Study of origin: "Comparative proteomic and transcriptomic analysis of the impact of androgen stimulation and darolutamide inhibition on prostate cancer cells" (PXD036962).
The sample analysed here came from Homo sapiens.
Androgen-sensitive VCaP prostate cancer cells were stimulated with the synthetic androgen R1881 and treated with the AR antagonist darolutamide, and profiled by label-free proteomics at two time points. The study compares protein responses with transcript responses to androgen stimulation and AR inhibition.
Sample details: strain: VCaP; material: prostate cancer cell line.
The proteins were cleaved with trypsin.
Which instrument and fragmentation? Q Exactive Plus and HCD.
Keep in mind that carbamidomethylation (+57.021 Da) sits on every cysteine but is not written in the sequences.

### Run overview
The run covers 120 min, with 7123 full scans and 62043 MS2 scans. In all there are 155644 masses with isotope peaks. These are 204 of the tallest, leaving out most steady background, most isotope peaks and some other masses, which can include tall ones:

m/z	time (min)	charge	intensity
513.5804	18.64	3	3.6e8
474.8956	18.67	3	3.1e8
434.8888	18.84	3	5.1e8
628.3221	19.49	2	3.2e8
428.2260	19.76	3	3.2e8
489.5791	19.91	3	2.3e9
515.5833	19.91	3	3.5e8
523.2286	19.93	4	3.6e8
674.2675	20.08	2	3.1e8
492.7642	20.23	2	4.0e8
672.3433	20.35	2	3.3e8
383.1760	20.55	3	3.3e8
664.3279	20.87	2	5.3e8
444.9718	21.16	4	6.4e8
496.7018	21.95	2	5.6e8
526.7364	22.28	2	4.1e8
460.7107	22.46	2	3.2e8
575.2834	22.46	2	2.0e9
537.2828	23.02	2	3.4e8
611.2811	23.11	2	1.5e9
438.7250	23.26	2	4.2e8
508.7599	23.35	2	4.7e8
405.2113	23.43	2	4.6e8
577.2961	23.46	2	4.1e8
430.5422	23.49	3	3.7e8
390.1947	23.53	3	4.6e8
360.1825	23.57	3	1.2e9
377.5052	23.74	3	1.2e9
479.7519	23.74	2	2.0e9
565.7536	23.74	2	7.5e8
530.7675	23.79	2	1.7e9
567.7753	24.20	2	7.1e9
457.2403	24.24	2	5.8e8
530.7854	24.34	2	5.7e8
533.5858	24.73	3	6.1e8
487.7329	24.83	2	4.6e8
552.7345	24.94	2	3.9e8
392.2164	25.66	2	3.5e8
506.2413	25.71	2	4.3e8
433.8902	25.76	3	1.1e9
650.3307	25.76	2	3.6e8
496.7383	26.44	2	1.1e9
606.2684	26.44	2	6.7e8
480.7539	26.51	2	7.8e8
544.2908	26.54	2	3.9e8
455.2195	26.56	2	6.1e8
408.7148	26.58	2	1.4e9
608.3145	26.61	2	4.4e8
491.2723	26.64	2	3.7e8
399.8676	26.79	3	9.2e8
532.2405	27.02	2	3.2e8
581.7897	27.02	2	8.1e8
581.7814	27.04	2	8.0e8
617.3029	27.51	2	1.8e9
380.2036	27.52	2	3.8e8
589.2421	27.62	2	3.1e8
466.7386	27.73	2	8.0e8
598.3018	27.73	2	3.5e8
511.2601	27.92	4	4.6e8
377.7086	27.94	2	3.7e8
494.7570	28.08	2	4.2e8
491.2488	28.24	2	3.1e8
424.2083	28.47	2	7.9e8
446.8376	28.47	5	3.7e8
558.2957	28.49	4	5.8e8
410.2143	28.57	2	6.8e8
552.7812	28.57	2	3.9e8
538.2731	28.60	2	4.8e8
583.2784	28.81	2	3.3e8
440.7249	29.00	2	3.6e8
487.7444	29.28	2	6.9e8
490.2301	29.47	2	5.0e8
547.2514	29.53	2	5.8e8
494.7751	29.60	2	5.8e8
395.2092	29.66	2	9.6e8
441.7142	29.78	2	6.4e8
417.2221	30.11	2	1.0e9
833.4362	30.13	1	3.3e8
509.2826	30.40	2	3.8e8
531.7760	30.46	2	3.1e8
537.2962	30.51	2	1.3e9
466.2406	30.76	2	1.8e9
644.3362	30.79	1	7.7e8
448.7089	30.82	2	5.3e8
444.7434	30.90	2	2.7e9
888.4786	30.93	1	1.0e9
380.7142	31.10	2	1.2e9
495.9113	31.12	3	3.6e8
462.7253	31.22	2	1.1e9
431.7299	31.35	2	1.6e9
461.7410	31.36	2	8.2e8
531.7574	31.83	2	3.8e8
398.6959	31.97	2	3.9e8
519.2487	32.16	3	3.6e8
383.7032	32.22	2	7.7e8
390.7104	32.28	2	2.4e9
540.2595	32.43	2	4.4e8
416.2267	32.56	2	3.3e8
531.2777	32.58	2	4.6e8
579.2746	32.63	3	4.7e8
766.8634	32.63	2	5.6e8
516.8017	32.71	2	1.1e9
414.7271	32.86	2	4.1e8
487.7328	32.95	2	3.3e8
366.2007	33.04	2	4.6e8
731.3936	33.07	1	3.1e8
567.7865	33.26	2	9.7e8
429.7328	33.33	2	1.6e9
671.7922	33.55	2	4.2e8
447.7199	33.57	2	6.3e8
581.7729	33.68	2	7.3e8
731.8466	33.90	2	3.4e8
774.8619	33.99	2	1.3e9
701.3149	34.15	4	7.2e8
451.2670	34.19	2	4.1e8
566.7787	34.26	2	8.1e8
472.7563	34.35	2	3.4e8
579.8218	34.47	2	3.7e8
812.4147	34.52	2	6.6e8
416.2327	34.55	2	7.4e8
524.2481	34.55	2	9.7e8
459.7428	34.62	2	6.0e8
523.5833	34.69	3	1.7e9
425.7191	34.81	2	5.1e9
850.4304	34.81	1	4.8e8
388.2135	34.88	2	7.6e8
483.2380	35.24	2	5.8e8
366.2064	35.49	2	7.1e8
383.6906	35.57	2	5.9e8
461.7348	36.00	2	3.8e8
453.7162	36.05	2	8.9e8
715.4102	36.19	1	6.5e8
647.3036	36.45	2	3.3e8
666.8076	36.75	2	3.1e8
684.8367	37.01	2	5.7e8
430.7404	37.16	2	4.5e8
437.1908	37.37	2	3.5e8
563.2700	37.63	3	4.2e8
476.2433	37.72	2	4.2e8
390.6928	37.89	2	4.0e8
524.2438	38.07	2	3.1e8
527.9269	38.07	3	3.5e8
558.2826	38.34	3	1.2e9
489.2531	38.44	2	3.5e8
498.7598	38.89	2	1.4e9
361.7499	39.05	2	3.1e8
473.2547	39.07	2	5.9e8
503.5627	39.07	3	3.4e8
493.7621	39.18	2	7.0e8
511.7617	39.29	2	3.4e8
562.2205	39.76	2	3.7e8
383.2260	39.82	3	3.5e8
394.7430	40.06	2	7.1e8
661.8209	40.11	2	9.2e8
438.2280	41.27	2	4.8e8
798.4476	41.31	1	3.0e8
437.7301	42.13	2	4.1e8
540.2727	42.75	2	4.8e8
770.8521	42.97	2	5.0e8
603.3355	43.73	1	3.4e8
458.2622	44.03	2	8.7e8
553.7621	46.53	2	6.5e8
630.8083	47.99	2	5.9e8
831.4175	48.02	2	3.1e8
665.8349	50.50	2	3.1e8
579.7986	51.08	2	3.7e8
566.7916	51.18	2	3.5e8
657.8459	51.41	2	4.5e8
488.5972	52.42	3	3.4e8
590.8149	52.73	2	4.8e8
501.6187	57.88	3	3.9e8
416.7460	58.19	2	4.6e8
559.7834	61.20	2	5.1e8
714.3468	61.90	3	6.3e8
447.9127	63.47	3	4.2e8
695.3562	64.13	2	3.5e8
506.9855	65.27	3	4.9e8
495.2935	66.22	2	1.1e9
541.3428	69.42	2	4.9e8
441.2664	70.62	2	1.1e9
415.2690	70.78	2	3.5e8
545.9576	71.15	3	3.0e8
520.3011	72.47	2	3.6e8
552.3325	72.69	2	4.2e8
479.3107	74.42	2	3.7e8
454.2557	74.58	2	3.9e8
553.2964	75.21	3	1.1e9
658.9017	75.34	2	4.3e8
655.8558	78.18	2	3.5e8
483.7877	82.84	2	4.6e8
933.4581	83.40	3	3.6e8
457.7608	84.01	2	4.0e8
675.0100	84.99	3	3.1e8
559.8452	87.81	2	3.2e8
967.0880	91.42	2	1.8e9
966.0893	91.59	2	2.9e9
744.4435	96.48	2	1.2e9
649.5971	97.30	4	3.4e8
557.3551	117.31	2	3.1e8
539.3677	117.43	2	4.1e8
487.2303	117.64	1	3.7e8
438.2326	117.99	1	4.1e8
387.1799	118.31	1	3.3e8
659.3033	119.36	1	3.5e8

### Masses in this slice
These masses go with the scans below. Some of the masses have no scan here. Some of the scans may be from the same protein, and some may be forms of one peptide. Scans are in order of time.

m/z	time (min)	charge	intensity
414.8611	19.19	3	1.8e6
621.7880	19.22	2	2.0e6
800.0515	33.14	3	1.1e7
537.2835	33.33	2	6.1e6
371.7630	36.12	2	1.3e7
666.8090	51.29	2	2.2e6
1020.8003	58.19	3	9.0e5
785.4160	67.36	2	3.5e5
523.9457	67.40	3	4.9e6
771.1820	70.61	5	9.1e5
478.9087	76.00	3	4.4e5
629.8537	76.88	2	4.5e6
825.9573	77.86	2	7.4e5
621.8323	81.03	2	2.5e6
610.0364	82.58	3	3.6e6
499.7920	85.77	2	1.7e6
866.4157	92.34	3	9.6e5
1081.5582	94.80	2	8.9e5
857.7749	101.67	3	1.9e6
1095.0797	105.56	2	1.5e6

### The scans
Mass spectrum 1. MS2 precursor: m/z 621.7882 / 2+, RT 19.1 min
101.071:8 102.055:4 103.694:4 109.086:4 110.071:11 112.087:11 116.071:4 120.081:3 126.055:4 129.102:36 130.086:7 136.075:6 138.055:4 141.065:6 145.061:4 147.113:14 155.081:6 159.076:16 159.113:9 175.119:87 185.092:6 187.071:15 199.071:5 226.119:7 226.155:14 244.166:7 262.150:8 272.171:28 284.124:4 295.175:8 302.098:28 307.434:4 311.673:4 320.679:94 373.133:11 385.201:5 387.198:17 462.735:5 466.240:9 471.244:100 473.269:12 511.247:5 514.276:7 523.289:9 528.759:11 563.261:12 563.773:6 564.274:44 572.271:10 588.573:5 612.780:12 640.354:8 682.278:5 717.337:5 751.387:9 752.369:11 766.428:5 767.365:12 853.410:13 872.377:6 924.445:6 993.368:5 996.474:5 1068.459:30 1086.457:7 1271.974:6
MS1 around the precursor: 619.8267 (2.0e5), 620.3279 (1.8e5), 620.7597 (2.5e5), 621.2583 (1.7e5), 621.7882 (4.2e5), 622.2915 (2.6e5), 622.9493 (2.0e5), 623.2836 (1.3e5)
Sequence: DADATEPRPDR [0.99]
Fragment assignments: 471.244 [y8(2+)], 320.679 [y5(2+)], 175.119 [y1], 564.274 [y10(2+)], 1068.459 [b10], 302.098 [b3], 387.198 [y3], 159.076 [a2], 187.071 [b2], 853.410 [y7-NH3], 612.780 [p-H2O(2+)], 112.087 [imm. R-NH3], 752.369 [y6-NH3], 373.133 [b4], 528.759 [y9(2+)], 466.240 [PRPD internal], 751.387 [y6-H2O], 640.354 [y5], 924.445 [y8-NH3], 385.201 [y6(2+)], 462.735 [y8-NH3(2+)], 102.055 [imm. E], 311.673 [y5-H2O(2+)]

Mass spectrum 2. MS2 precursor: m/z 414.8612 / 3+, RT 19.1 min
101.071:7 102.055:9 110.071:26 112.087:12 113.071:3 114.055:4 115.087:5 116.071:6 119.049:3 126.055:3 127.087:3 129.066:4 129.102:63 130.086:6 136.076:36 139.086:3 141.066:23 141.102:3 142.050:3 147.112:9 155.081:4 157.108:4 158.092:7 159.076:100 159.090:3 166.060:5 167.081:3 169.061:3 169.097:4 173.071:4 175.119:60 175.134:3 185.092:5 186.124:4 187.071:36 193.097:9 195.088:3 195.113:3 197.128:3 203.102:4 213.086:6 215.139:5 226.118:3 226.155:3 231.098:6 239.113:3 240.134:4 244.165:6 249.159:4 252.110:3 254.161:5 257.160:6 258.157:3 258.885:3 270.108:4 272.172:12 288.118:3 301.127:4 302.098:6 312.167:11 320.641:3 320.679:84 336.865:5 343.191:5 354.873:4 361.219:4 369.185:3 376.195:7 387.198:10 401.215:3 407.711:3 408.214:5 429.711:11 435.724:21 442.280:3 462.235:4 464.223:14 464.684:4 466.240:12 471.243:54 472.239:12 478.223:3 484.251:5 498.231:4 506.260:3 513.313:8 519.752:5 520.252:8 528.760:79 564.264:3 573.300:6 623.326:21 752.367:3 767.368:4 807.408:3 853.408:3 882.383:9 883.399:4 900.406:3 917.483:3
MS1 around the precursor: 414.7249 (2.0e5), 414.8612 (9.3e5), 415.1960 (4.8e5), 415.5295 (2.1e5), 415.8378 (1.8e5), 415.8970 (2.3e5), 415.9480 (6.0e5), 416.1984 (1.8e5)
Same neutral mass as scan 1, at another charge and at about the same time. Recurring here: scan 1's b2, b3, y1, y3, y5(2+), y8(2+) and y9(2+).
Sequence: DADATEPRPDR [0.99]
Fragment assignments: 159.076 [a2], 320.679 [y5(2+)], 528.760 [y9(2+)], 175.119 [y1], 471.243 [y8(2+)], 187.071 [b2], 435.724 [y7(2+)], 623.326 [y5-NH3], 466.240 [PRPD internal], 112.087 [imm. R-NH3], 312.167 [y5-NH3(2+)], 387.198 [y3], 102.055 [imm. E], 158.092 [y1-NH3], 376.195 [y6-H2O(2+)], 231.098 [TE internal], 213.086 [PD internal], 302.098 [b3], 519.752 [y9-H2O(2+)], 254.161 [PR internal], 185.092 [PD-CO internal], 484.251 [TEPR internal], 270.108 [DAT-H2O internal], 203.102 [TE-CO internal], 157.108 [y1-H2O], 462.235 [y8-H2O(2+)], 853.408 [y7-NH3], 369.185 [y3-H2O], 752.367 [y6-NH3], 288.118 [DAT internal], 169.061 [b2-H2O]

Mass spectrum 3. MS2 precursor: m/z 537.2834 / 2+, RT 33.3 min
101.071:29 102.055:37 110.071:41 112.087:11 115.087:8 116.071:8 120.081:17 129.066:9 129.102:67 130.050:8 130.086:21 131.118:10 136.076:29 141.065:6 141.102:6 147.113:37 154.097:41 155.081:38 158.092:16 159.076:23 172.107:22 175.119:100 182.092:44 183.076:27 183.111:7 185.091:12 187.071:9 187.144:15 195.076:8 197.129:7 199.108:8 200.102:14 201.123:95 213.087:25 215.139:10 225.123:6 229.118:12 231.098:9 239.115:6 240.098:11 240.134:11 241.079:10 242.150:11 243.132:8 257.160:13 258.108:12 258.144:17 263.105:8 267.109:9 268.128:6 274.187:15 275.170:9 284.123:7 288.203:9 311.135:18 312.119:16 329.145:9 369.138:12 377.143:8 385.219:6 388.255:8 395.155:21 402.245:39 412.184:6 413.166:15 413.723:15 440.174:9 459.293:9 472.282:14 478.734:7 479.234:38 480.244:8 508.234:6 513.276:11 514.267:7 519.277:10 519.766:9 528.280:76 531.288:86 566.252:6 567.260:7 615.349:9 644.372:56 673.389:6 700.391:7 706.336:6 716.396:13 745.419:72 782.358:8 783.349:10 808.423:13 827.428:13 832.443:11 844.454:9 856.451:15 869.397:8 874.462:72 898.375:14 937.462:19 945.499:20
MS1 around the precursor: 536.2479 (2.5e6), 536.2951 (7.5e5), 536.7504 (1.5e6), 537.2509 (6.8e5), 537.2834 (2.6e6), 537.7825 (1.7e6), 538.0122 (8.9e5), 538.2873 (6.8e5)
Sequence: QAETLEQVR [0.99]
Fragment assignments: 175.119 [y1], 531.288 [y4], 528.280 [p-H2O(2+)], 745.419 [y6], 874.462 [y7], 644.372 [y5], 182.092 [b2-H2O], 402.245 [y3], 102.055 [imm. E], 101.071 [a1], 183.076 [b2-NH3], 213.087 [ET-H2O internal], 172.107 [a2], 945.499 [y8], 311.135 [b3-H2O], 158.092 [y1-NH3], 312.119 [b3-NH3], 413.166 [b4-NH3], 274.187 [y2], 856.451 [y7-H2O], 187.144 [TL-CO internal], 200.102 [b2], 257.160 [y2-NH3], 258.108 [EQ internal], 112.087 [imm. R-NH3], 240.098 [EQ-H2O internal], 513.276 [y4-H2O], 215.139 [TL internal], 783.349 [b7-NH3], 231.098 [ET internal], 329.145 [b3], 243.132 [LE internal], 197.129 [TL-H2O internal], 385.219 [y3-NH3], 225.123 [LE-H2O internal], 412.184 [b4-H2O]

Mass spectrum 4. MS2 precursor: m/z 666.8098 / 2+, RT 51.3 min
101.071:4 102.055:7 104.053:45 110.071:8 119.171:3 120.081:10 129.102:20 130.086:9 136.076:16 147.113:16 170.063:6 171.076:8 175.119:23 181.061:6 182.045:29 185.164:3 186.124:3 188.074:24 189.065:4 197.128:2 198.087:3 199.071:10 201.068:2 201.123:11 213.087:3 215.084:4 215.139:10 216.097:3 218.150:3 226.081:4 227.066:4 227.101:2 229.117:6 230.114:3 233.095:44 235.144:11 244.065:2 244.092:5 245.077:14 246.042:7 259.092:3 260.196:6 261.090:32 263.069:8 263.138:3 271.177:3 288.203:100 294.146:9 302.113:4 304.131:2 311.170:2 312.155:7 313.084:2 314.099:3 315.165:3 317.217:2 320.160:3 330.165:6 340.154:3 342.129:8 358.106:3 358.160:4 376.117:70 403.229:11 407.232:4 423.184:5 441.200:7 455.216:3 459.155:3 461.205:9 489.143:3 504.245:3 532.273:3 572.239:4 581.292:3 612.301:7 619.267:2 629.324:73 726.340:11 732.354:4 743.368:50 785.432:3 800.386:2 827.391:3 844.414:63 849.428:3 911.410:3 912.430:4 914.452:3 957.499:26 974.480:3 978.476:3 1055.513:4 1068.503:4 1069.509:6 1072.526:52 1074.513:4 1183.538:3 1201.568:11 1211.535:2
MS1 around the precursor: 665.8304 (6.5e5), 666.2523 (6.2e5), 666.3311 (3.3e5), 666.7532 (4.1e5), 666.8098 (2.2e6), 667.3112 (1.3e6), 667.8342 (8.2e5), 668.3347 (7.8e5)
Sequence: MEDLTNPEDIR [0.99]
Fragment assignments: 288.203 [y2], 629.324 [y5], 376.117 [b3], 844.414 [y7], 1072.526 [y9], 743.368 [y6], 104.053 [imm. M], 233.095 [a2], 261.090 [b2], 957.499 [y8], 175.119 [y1], 245.077 [ED internal], 726.340 [y6-NH3], 403.229 [y3], 201.123 [DL-CO internal], 1201.568 [y10], 215.139 [LT internal], 342.129 [PED internal], 312.155 [DLT-H2O internal], 102.055 [imm. E], 612.301 [y5-NH3], 229.117 [DL internal], 330.165 [DLT internal], 227.066 [ED-H2O internal], 358.160 [EDL internal], 572.239 [b5-H2O], 455.216 [PEDI internal], 358.106 [b3-H2O], 216.097 [TN internal], 532.273 [y4], 271.177 [y2-NH3], 827.391 [y7-NH3], 315.165 [y5(2+)], 198.087 [TN-H2O internal], 227.101 [PE internal], 197.128 [LT-H2O internal]

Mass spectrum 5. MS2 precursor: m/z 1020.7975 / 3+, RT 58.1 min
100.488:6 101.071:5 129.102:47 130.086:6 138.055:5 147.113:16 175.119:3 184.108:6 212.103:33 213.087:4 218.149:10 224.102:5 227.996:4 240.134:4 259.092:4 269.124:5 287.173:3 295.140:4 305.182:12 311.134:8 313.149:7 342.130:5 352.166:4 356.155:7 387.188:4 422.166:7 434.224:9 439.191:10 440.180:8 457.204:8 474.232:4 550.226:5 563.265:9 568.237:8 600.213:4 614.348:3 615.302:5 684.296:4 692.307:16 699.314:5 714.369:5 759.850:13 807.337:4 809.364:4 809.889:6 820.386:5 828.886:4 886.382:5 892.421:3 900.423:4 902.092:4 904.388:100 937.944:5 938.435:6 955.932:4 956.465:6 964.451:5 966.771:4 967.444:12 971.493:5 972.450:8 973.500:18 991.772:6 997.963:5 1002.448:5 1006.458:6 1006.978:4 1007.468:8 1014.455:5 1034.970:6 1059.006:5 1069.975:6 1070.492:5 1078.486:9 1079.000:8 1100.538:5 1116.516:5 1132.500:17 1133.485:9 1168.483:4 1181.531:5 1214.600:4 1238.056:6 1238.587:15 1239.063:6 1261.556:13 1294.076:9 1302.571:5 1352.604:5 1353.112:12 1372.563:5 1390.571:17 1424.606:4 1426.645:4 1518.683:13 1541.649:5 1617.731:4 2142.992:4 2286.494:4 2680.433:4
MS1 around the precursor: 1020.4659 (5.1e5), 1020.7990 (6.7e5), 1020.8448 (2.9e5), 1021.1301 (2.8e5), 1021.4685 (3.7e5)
Sequence: SGPNTQNEDIEKEVKEEIDPDEEESAK at M+1 [0.50] / SGPNTQ[Deamidated]NEDIEKEVKEEIDPDEEESAK [0.35]
Fragment assignments, taking the likeliest candidate: 904.388 [y8], 129.102 [y1-H2O], 212.103 [PN internal], 1132.500 [y10], 1390.571 [y12], 692.307 [y6], 147.113 [y1], 759.850 [y13(2+)], 1261.556 [y11], 1518.683 [y13], 305.182 [y3], 1353.112 [y23(2+) 13C], 218.149 [y2], 439.191 [b5-H2O], 563.265 [y5], 434.224 [y4], 1078.486 [b19(2+)], 440.180 [b5-NH3], 457.204 [b5], 568.237 [b6-NH3], 972.450 [y25(3+)], 313.149 [PNT internal], 356.155 [b4], 1069.975 [b19-NH3(2+)], 184.108 [PN-CO internal], 130.086 [y1-NH3], 1238.056 [y21(2+)], 1352.604 [y23(2+)], 964.451 [b17(2+)], 699.314 [b7], 224.102 [b3-H2O], 342.130 [PDE internal], 1059.006 [y18(2+)], 937.944 [y16(2+)], 101.071 [imm. Q], 1372.563 [y12-H2O], 1014.455 [p-H2O(3+)], 886.382 [y8-H2O], 1116.516 [y19(2+)], 269.124 [GPN internal], 295.140 [PNT-H2O internal], 387.188 [EKE internal], 213.087 [DP internal], 1617.731 [y14], 955.932 [b17-NH3(2+)], 1424.606 [b13-H2O], 809.364 [y14(2+)], 600.213 [PDEEE internal], 684.296 [PNTQNE internal], 807.337 [y7], 1168.483 [b11-NH3], 259.092 [EE internal], 287.173 [y3-H2O]

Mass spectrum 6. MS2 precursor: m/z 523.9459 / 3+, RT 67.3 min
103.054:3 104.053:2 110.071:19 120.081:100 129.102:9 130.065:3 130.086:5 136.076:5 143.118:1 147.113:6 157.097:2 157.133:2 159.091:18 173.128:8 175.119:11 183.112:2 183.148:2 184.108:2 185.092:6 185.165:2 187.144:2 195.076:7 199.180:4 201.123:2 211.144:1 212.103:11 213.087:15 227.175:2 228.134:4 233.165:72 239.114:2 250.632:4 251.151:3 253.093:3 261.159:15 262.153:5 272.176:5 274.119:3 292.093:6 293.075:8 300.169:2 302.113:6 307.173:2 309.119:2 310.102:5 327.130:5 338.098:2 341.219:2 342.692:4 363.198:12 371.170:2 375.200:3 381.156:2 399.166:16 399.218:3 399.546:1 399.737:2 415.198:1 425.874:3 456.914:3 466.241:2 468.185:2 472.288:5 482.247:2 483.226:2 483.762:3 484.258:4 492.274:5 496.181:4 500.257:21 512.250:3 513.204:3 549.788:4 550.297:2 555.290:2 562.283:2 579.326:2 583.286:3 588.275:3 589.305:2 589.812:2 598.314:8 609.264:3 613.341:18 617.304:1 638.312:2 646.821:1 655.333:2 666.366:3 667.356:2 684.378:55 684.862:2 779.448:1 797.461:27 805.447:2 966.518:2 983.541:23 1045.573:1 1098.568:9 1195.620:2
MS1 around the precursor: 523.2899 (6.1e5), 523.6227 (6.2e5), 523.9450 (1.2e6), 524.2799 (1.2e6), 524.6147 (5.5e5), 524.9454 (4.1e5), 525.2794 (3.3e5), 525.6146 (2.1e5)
Sequence: FINPDWIALHTSR [0.99]
Fragment assignments: 120.081 [imm. F], 233.165 [a2], 684.378 [y6], 797.461 [y7], 983.541 [y8], 500.257 [y4], 110.071 [imm. H], 613.341 [y5], 159.091 [imm. W], 399.166 [PDW internal], 213.087 [PD internal], 261.159 [b2], 363.198 [y3], 212.103 [NP internal], 175.119 [y1], 1098.568 [y9], 598.314 [y10(2+)], 302.113 [DW internal], 185.092 [PD-CO internal], 272.176 [WI-CO internal], 492.274 [y8(2+)], 262.153 [y2], 327.130 [NPD internal], 342.692 [y6(2+)], 228.134 [IN internal], 250.632 [y4(2+)], 549.788 [y9(2+)], 512.250 [PDWI internal], 375.200 [b3], 251.151 [LH internal], 483.762 [y8-NH3(2+)], 583.286 [PDWIA internal], 274.119 [DW-CO internal], 666.366 [y6-H2O], 184.108 [NP-CO internal], 667.356 [y6-NH3], 589.812 [y10-H2O(2+) 13C], 483.226 [y4-NH3], 655.333 [y11(2+)], 307.173 [y5(2+)], 1195.620 [y10], 966.518 [y8-NH3], 482.247 [y4-H2O], 589.305 [y10-H2O(2+)], 300.169 [WI internal], 239.114 [HT internal], 415.198 [DWI internal], 646.821 [y11-NH3(2+)], 779.448 [y7-H2O]

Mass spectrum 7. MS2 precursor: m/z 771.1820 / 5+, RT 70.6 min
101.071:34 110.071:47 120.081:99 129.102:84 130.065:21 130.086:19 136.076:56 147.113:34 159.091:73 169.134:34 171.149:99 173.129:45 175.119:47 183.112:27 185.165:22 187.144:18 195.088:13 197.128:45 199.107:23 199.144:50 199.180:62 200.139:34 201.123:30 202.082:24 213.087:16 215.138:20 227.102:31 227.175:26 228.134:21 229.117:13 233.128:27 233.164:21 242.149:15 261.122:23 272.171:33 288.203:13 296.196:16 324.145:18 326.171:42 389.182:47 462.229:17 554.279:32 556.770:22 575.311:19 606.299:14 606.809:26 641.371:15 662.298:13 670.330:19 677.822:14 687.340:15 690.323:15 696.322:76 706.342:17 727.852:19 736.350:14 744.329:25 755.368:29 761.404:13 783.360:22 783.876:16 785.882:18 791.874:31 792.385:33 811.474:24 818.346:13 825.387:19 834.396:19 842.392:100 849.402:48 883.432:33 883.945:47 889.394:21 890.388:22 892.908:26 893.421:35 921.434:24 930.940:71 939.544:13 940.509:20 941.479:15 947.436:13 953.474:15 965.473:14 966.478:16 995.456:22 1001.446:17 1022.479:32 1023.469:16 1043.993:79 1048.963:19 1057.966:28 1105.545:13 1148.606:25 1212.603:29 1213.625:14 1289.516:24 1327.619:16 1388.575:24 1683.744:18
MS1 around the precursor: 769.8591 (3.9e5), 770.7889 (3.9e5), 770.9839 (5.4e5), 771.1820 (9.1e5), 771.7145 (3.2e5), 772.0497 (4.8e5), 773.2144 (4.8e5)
Sequence: WHNLPAHQGAVQDQPYQ[Deamidated]LPVEIDPLIASNTGM[Oxidation]HR at M+2 [0.45] / WHNLPAHQGAVQDQPYQLPVEIDPLIASNTGM[Oxidation]HR at M+3 [0.40]
Fragment assignments, taking the likeliest candidate: 159.091 [imm. W], 136.076 [imm. Y], 175.119 [y1], 110.071 [imm. H], 101.071 [imm. Q], 883.432 [y16(2+)], 791.874 [b14(2+)], 1212.603 [y11], 606.809 [y11(2+)], 1148.606 [y11-CH4SO], 783.360 [b14-NH3(2+)], 556.770 [b10(2+)], 889.394 [y8], 670.330 [b12(2+)], 727.852 [b13(2+)], 825.387 [y8-CH4SO], 324.145 [b2], 1023.469 [b9-H2O], 1327.619 [y12], 966.478 [b8-H2O], 606.299 [b11(2+)], 818.346 [y7]

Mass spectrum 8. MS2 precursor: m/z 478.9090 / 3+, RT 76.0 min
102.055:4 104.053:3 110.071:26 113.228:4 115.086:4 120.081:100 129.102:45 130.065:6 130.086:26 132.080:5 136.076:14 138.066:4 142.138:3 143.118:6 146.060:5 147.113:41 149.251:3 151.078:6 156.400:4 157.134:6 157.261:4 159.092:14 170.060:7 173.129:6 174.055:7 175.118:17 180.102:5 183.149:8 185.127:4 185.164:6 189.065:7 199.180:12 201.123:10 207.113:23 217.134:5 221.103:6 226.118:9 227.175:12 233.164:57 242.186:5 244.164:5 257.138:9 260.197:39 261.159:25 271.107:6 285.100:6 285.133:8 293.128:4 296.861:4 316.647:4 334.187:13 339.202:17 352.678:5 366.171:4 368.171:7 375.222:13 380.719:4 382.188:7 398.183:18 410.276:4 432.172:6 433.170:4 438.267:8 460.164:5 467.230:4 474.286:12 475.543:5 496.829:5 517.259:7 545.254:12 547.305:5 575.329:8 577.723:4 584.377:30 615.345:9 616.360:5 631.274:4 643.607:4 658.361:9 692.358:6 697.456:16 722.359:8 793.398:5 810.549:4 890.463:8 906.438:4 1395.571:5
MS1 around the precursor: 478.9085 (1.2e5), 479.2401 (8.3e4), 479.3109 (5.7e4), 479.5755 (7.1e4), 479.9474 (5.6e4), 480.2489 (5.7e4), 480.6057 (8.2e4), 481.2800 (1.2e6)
Sequence: IM[Oxidation]HFPTW[Dioxidation]VDLK [0.90]
Fragment assignments: 120.081 [imm. F], 129.102 [y1-H2O], 147.113 [y1], 260.197 [y2], 130.086 [y1-NH3], 110.071 [imm. H], 398.183 [b3], 159.092 [imm. W], 375.222 [y3], 334.187 [b3-CH4SO], 545.254 [b4], 474.286 [y4], 890.463 [y7], 517.259 [a4], 382.188 [HFP internal], 692.358 [y5], 793.398 [y6], 242.186 [y2-H2O], 433.170 [W[Dioxidation]VD internal], 104.053 [imm. M]

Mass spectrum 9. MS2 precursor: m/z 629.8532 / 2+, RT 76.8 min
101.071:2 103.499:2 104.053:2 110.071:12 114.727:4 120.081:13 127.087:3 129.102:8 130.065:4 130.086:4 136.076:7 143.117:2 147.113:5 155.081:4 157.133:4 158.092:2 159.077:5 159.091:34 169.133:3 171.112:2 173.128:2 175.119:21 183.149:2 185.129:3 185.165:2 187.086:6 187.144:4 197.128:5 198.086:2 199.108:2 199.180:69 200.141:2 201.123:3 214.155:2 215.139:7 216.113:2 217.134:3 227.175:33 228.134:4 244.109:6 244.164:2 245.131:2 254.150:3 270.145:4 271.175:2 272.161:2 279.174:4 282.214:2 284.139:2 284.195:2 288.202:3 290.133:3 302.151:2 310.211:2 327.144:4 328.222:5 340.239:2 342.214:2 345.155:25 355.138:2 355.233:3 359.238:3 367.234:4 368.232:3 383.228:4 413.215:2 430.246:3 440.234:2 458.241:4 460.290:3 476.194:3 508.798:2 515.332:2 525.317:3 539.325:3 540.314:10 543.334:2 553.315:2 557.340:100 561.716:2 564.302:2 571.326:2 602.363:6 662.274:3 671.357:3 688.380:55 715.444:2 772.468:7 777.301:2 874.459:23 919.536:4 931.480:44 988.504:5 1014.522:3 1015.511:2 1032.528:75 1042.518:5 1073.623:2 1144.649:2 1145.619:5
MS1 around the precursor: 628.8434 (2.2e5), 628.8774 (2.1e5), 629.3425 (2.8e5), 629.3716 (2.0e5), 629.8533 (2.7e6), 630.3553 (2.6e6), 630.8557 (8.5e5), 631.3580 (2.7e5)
Sequence: LLTGWMPTAIR [0.99]
Fragment assignments: 557.340 [y5], 1032.528 [y9], 199.180 [a2], 688.380 [y6], 931.480 [y8], 159.091 [imm. W], 227.175 [b2], 345.155 [TGW internal], 874.459 [y7], 175.119 [y1], 540.314 [y5-NH3], 215.139 [LT internal], 244.109 [GW internal], 197.128 [LT-H2O internal], 328.222 [b3], 1145.619 [y10], 159.077 [TG internal], 279.174 [y5(2+)], 327.144 [TGW-H2O internal], 187.144 [LT-CO internal], 367.234 [b4-H2O], 458.241 [LTGW internal], 383.228 [PTAI internal], 270.145 [PTA internal], 254.150 [LTG-H2O internal], 671.357 [y6-NH3], 460.290 [y4], 476.194 [TGWM internal], 1014.522 [y9-H2O], 539.325 [y5-H2O], 359.238 [y3], 288.202 [y2], 171.112 [PT-CO internal], 342.214 [y3-NH3], 104.053 [imm. M], 158.092 [y1-NH3], 271.175 [y2-NH3], 564.302 [y10-H2O(2+)], 272.161 [LTG internal], 310.211 [b3-H2O], 553.315 [b5-H2O], 199.108 [PT internal], 216.113 [GW-CO internal], 571.326 [b5]
Apparently also in the isolation window: IAGPFGLSLVQR, 2+, precursor 629.37. Ions: 185.129 [b2], 515.332 [y4], 602.363 [y5], 715.444 [y6], 772.468 [y7], 919.536 [y8], 1144.649 [y11]

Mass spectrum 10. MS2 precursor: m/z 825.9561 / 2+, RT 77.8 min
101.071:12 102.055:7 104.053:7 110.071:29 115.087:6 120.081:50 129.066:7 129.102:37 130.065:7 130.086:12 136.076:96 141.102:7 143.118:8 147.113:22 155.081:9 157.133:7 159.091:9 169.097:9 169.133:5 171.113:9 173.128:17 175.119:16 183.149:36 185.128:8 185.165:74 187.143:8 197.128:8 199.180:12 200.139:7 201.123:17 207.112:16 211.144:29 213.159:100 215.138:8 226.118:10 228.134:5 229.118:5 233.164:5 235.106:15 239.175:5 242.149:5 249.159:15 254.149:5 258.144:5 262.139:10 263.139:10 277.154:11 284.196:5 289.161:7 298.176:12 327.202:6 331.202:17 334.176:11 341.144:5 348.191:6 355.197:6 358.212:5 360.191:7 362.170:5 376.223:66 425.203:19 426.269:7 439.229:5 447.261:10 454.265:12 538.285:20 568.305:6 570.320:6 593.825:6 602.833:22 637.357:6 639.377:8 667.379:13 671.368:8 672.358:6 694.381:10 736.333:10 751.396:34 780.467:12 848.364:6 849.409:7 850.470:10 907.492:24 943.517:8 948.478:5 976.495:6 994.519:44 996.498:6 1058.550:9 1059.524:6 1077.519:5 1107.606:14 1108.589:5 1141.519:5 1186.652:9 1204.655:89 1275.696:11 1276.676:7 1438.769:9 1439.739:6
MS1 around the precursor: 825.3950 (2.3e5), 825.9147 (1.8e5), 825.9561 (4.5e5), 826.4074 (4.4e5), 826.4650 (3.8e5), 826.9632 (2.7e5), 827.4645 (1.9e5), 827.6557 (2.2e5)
Sequence: LVYAPLSGVGGVLYDK [0.99]
Fragment assignments: 213.159 [b2], 136.076 [imm. Y], 1204.655 [y12], 185.165 [a2], 376.223 [b3], 994.519 [y10], 129.102 [y1-H2O], 183.149 [PL-CO internal], 751.396 [y7], 211.144 [PL internal], 907.492 [y9], 147.113 [y1], 602.833 [y12(2+)], 538.285 [y4], 425.203 [y3], 201.123 [LS internal], 173.128 [LS-CO internal], 207.112 [YA-CO internal], 235.106 [YA internal], 249.159 [LY-CO internal], 1107.606 [y11], 298.176 [PLS internal], 454.265 [PLSGV internal], 130.086 [y1-NH3], 277.154 [LY internal], 1275.696 [y13], 334.176 [VYA internal], 263.139 [VY internal], 262.139 [y2], 447.261 [b4], 694.381 [y6], 850.470 [y8], 1438.769 [y14], 1186.652 [y12-H2O], 169.097 [AP internal], 141.102 [AP-CO internal], 593.825 [y12-H2O(2+)], 327.202 [GGVL internal], 355.197 [PLSG internal], 637.357 [y5], 258.144 [LSG internal], 358.212 [b3-H2O]

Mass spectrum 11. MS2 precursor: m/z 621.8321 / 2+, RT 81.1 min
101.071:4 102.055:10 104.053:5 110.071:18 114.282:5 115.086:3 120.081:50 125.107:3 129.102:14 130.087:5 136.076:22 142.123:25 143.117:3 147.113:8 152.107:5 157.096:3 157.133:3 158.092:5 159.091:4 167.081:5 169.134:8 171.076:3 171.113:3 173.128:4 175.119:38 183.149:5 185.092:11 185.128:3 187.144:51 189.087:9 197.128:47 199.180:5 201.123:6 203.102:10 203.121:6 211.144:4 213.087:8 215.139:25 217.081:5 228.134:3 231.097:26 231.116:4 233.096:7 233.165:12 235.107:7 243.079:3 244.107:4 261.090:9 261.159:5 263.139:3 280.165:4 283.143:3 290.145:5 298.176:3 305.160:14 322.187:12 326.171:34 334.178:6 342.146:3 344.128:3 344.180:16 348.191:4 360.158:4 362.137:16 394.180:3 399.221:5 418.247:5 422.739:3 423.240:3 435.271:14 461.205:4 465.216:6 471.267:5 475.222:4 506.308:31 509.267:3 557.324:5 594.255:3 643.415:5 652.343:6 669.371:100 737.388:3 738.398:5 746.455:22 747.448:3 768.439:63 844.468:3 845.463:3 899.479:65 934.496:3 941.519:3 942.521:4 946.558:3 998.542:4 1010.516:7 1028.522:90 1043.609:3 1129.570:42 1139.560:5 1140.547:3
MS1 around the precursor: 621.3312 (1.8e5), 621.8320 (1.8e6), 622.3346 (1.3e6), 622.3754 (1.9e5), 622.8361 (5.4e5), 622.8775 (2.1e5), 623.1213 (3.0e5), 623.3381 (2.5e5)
Sequence: ITEMVYAIFR [0.99]
Fragment assignments: 669.371 [y5], 1028.522 [y8], 899.479 [y7], 768.439 [y6], 187.144 [a2], 120.081 [imm. F], 197.128 [b2-H2O], 1129.570 [y9], 175.119 [y1], 326.171 [b3-H2O], 506.308 [y4], 231.097 [TE internal], 215.139 [b2], 136.076 [imm. Y], 362.137 [TEM internal], 344.180 [b3], 305.160 [y2-NH3], 435.271 [y3], 233.165 [IF-CO internal], 322.187 [y2], 203.102 [TE-CO internal], 102.055 [imm. E], 261.090 [EM internal], 213.087 [TE-H2O internal], 1010.516 [y8-H2O], 233.096 [EM-CO internal], 235.107 [YA internal], 334.178 [VYA internal], 465.216 [MVYA internal], 203.121 [MV-CO internal], 652.343 [y5-NH3], 261.159 [IF internal], 158.092 [y1-NH3], 418.247 [y3-NH3], 104.053 [imm. M], 475.222 [b4], 360.158 [EMV internal], 348.191 [YAI internal], 461.205 [TEMV internal], 231.116 [MV internal], 263.139 [VY internal], 157.133 [AI-CO internal], 342.146 [EMV-H2O internal], 394.180 [MVY internal], 344.128 [TEM-H2O internal], 243.079 [EM-H2O internal], 185.128 [AI internal]

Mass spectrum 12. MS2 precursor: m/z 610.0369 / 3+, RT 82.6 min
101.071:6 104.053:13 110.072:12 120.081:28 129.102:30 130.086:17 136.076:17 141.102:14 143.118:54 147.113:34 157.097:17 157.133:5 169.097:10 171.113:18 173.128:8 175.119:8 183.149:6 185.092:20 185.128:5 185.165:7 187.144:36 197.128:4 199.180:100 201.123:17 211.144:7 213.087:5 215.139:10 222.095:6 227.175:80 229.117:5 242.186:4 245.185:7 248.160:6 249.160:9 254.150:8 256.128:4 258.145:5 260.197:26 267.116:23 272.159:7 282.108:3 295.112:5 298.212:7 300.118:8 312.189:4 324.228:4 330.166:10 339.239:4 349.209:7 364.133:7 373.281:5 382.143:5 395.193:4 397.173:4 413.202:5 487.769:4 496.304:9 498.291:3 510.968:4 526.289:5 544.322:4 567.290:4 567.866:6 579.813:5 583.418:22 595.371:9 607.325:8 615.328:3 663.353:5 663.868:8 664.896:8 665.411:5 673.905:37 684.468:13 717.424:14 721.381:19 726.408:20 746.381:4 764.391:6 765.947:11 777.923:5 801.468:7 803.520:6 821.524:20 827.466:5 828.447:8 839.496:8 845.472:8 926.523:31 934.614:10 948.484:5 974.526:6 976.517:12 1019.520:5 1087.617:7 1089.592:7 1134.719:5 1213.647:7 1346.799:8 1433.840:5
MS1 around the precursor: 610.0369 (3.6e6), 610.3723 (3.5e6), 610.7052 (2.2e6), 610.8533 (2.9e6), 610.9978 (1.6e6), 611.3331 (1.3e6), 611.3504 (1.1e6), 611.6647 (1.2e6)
Sequence: ILAPSPDSLLHTPLIIK [0.99]
Fragment assignments: 199.180 [a2], 227.175 [b2], 673.905 [y12(2+)], 187.144 [y3(2+)], 147.113 [y1], 129.102 [y1-H2O], 260.197 [y2], 583.418 [y5], 821.524 [y7], 185.092 [PS internal], 130.086 [y1-NH3], 157.097 [PS-CO internal], 201.123 [SL internal], 717.424 [y13(2+)], 141.102 [AP-CO internal], 684.468 [y6], 110.072 [imm. H], 765.947 [y14(2+)], 934.614 [y8], 169.097 [AP internal], 664.896 [y12-H2O(2+)], 173.128 [SL-CO internal], 300.118 [SPD internal], 1346.799 [y12], 298.212 [b3], 801.468 [y15(2+)], 211.144 [PL internal], 183.149 [PL-CO internal], 803.520 [y7-H2O], 567.866 [y10(2+)], 157.133 [LA-CO internal], 213.087 [PD internal], 1134.719 [y10], 1433.840 [y13], 185.128 [LA internal], 526.289 [PDSLL internal], 413.202 [PDSL internal], 373.281 [y3], 324.228 [PLI internal], 510.968 [y14(3+)], 256.128 [APS internal], 397.173 [PSPD internal], 242.186 [y2-H2O], 312.189 [TPL internal], 282.108 [SPD-H2O internal]

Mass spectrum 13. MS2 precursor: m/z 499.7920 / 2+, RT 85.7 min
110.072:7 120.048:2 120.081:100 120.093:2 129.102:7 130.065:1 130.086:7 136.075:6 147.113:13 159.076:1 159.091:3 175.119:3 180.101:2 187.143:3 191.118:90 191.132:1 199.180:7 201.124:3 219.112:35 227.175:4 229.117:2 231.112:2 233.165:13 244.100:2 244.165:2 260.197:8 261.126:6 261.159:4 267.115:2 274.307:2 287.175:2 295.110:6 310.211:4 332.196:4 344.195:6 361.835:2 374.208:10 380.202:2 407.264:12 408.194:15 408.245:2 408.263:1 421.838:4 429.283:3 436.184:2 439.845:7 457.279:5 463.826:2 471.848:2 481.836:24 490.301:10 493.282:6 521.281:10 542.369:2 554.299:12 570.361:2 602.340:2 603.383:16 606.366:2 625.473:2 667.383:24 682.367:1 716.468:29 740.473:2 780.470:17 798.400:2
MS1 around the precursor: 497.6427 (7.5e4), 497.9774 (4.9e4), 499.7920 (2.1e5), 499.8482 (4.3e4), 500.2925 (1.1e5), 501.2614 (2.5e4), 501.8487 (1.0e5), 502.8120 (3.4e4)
Sequence: AFLLM[Oxidation]FIK [0.99]
Fragment assignments: 120.081 [imm. F], 191.118 [a2], 219.112 [b2], 716.468 [y6-CH4SO], 667.383 [y5], 780.470 [y6], 603.383 [y5-CH4SO], 408.194 [LM[Oxidation]F internal], 147.113 [y1], 233.165 [FL-CO internal], 554.299 [y4], 407.264 [y3], 490.301 [y4-CH4SO], 521.281 [FLLM[Oxidation] internal], 374.208 [LLM[Oxidation] internal], 260.197 [y2], 130.086 [y1-NH3], 199.180 [LL-CO internal], 129.102 [y1-H2O], 295.110 [M[Oxidation]F internal], 261.126 [LM[Oxidation] internal], 332.196 [b3], 227.175 [LL internal], 261.159 [FL internal], 267.115 [M[Oxidation]F-CO internal]

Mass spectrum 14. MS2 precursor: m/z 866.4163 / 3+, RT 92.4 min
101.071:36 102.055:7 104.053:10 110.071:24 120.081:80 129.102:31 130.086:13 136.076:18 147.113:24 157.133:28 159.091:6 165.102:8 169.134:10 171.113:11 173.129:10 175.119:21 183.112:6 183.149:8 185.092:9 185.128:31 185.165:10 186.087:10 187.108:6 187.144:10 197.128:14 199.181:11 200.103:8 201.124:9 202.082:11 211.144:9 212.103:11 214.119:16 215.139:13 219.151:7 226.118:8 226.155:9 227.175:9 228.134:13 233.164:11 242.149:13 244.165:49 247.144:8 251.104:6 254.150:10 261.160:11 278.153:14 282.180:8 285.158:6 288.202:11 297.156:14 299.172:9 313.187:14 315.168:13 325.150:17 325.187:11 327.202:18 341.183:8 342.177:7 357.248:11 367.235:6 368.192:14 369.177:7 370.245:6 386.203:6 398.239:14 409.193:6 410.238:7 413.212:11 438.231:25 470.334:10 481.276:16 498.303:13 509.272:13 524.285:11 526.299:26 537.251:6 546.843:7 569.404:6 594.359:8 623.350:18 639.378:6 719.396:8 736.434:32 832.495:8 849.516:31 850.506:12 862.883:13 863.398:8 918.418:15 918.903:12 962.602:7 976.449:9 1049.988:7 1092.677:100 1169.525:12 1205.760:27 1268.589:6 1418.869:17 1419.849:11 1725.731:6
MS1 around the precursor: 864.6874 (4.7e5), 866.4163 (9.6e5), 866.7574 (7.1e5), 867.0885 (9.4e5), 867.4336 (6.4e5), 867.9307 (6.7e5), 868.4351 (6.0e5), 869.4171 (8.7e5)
Sequence: IANSLFVQN[Deamidated]GFHVNEEFLQMMK [0.85]
Fragment assignments: 120.081 [imm. F], 101.071 [imm. Q], 129.102 [y1-H2O], 185.128 [b2], 157.133 [a2], 110.071 [imm. H], 147.113 [y1], 481.276 [b5-H2O], 278.153 [y2], 368.192 [b4-H2O], 297.156 [NSL-H2O internal], 315.168 [NSL internal], 862.883 [y14(2+)], 130.086 [y1-NH3], 1169.525 [y9], 104.053 [imm. M], 299.172 [b3], 976.449 [y16(2+)], 369.177 [b4-NH3], 1049.988 [y17(2+)], 102.055 [imm. E], 537.251 [y4], 409.193 [y3], 386.203 [b4], 1268.589 [y10]

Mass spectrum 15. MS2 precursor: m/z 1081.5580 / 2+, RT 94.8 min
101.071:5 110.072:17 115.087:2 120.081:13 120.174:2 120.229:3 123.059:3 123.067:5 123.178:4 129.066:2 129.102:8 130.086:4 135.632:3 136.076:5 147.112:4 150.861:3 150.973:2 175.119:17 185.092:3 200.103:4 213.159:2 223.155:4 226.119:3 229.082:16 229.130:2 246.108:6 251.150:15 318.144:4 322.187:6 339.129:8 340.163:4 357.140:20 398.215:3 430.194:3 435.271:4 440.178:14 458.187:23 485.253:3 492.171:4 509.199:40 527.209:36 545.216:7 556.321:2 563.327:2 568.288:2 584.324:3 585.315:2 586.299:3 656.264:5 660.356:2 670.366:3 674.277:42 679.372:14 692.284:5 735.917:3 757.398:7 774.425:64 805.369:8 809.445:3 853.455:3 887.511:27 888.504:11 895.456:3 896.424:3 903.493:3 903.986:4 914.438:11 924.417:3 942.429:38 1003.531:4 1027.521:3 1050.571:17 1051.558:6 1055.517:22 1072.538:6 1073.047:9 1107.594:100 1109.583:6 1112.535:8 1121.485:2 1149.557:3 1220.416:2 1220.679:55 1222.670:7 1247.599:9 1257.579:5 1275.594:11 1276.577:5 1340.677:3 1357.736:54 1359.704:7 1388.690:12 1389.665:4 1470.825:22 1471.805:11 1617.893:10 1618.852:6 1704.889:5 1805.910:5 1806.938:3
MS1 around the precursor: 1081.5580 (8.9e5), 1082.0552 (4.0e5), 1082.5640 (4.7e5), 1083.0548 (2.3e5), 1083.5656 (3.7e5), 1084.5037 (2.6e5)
Sequence: [Formyl]-EAQTSFLHLGYLPNQLFR [0.90]
Fragment assignments: 1107.594 [y9], 774.425 [y6], 1220.679 [y10], 1357.736 [y11], 674.277 [b6-H2O], 942.429 [b8], 527.209 [b5-H2O], 887.511 [y7], 458.187 [b4], 1470.825 [y12], 1055.517 [b9], 357.140 [b3], 1050.571 [y8], 175.119 [y1], 110.072 [imm. H], 229.082 [b2], 251.150 [LH internal], 679.372 [y11(2+)], 440.178 [b4-H2O], 120.081 [imm. F], 1388.690 [b12], 1275.594 [b11], 914.438 [a8], 1617.893 [y13], 1247.599 [a11], 1073.047 [p-NH3(2+)], 1112.535 [b10], 805.369 [b7], 339.129 [b3-H2O], 757.398 [y6-NH3], 545.216 [b5], 322.187 [y2], 1072.538 [p-H2O(2+)], 136.076 [imm. Y], 692.284 [b6], 101.071 [imm. Q], 1257.579 [b11-H2O], 200.103 [AQ internal], 435.271 [y3], 223.155 [LH-CO internal], 340.163 [PNQ internal], 398.215 [FLH internal], 809.445 [y13(2+)], 903.493 [y15(2+)], 430.194 [a4], 735.917 [y12(2+)], 485.253 [SFLH internal], 1027.521 [a9], 924.417 [b8-H2O], 660.356 [y5-NH3], 563.327 [y4]

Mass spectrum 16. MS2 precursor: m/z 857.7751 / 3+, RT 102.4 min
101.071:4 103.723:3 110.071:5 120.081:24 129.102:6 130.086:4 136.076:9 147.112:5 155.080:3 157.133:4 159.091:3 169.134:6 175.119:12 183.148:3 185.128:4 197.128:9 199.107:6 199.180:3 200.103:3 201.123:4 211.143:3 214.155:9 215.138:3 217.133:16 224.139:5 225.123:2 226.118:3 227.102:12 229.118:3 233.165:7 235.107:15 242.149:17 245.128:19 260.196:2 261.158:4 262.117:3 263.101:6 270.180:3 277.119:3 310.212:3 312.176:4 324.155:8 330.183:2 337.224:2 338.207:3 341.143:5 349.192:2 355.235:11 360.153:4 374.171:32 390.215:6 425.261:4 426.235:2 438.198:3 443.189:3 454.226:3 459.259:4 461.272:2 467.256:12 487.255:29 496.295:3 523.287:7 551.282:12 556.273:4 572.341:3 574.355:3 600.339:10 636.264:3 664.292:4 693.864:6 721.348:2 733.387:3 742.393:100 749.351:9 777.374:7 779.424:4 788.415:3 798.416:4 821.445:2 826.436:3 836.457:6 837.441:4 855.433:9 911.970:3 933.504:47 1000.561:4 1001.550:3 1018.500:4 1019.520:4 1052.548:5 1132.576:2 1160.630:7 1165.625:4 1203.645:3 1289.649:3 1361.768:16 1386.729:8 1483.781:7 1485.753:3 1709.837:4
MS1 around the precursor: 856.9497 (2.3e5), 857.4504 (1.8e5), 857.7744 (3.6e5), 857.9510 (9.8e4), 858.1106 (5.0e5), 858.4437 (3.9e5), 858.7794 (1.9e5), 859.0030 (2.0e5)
Sequence: DFPFELIPEPPEGGLPGPWALHR [0.99]
Fragment assignments: 742.393 [y14(2+)], 933.504 [y8], 374.171 [PFE internal], 487.255 [PFEL internal], 120.081 [imm. F], 245.128 [FP internal], 217.133 [FP-CO internal], 235.107 [a2], 175.119 [y1], 551.282 [PPEGGL internal], 227.102 [PE internal], 467.256 [y8(2+)], 600.339 [PFELI internal], 855.433 [y16(2+)], 749.351 [b6], 324.155 [PEP internal], 1386.729 [y13], 1160.630 [y11], 1483.781 [y14], 199.107 [PE-CO internal], 263.101 [b2], 390.215 [y6(2+)], 693.864 [y13(2+)], 836.457 [y7], 110.071 [imm. H], 341.143 [PEGG internal], 779.424 [y6], 360.153 [b3], 425.261 [y3], 312.176 [y2], 157.133 [AL-CO internal], 185.128 [AL internal], 798.416 [y15-NH3(2+)], 454.226 [PEGGL internal], 496.295 [y4], 159.091 [imm. W], 911.970 [y17(2+)], 636.264 [b5], 155.080 [PG internal], 211.143 [IP internal], 183.148 [IP-CO internal], 1289.649 [y12], 438.198 [PPEGG internal], 277.119 [FE internal], 733.387 [y14-H2O(2+)], 721.348 [a6]

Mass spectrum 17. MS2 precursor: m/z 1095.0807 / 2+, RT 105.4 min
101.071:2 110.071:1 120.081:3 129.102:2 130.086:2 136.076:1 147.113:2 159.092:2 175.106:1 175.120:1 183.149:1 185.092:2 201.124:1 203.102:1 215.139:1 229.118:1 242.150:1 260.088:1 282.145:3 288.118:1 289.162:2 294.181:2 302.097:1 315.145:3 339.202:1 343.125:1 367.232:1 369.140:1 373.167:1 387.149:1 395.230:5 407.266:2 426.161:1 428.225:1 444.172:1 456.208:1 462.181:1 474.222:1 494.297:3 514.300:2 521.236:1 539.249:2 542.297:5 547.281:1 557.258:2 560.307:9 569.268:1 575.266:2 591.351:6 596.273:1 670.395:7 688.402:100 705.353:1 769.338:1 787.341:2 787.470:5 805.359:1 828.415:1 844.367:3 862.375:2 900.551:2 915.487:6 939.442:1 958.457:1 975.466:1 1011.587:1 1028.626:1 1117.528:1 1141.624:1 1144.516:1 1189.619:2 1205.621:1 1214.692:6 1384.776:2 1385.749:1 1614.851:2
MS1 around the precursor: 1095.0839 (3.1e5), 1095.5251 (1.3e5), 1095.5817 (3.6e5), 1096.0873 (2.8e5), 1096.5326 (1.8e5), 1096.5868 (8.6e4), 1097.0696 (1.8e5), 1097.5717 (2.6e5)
Sequence: TTDSGLTEGIWQLVPPSLFK [0.99]
Fragment assignments: 688.402 [y6], 670.395 [y6-H2O], 1214.692 [y10], 591.351 [y5], 787.470 [y7], 542.297 [PPSLF internal], 395.230 [PPSL internal], 494.297 [y4], 844.367 [b9-H2O], 315.145 [WQ internal], 120.081 [imm. F], 282.145 [PPS internal], 147.113 [y1], 294.181 [y2], 557.258 [b6-H2O], 900.551 [y8], 1384.776 [y12], 862.375 [b9], 185.092 [b2-H2O], 575.266 [b6], 101.071 [imm. Q], 129.102 [y1-H2O], 159.092 [imm. W], 407.266 [y3], 130.086 [y1-NH3], 787.341 [b8-H2O], 1028.626 [y9], 462.181 [b5], 288.118 [TEG internal], 242.150 [QL internal], 203.102 [b2], 444.172 [b5-H2O], 1011.587 [y9-NH3], 428.225 [IWQ internal], 975.466 [b10], 175.106 [a2], 805.359 [b8], 260.088 [DSG internal], 387.149 [b4-H2O], 215.139 [LT internal], 201.124 [SL internal]

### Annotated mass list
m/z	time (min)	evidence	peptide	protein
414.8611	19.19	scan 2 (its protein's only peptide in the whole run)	DADATEPRPDR	SSTR5 (rests on one peptide)
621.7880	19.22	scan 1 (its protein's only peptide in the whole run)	DADATEPRPDR	SSTR5 (rests on one peptide)
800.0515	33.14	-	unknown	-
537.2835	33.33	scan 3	QAETLEQVR	RABEP2
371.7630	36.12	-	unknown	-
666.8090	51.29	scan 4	MEDLTNPEDIR	BMS1
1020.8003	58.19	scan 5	SGPNTQNEDIEKEVKEEIDPDEEESAK at M+1 (uncertain)	BMS1
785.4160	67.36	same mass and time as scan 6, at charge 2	FINPDWIALHTSR	ALG6
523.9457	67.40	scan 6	FINPDWIALHTSR	ALG6
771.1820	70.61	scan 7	WHNLPAHQGAVQDQPYQ[Deamidated]LPVEIDPLIASNTGM[Oxidation]HR at M+2 (uncertain)	LRBA
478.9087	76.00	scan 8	IM[Oxidation]HFPTW[Dioxidation]VDLK	DDX1
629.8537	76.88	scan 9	LLTGWMPTAIR	NUP160
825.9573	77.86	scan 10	LVYAPLSGVGGVLYDK	BMS1
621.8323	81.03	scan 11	ITEMVYAIFR	LRBA
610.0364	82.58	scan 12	ILAPSPDSLLHTPLIIK	ABCA3
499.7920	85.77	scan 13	AFLLM[Oxidation]FIK	LRBA
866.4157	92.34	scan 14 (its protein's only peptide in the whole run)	IANSLFVQN[Deamidated]GFHVNEEFLQMMK	SERPINI1 (rests on one peptide)
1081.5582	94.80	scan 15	[Formyl]-EAQTSFLHLGYLPNQLFR	DDX1
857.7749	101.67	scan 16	DFPFELIPEPPEGGLPGPWALHR	SCYL1
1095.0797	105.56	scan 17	TTDSGLTEGIWQLVPPSLFK	UIMC1

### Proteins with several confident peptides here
- Scans 4, 5 and 10: 3 peptides of Ribosome biogenesis protein BMS1 homolog (BMS1, Q14692). These scans cover residues 261-271, 334-349 and 796-822 of its 1282 residues.
- Scans 7, 11 and 13: 3 peptides of Lipopolysaccharide-responsive and beige-like anchor protein (LRBA, P50851). These scans cover residues 656-663, 886-895 and 2550-2583 of its 2863 residues.
- Scans 8 and 15: 2 peptides of ATP-dependent RNA helicase DDX1 (DDX1, Q92499). These scans cover residues 422-432 and 721-738 of its 740 residues.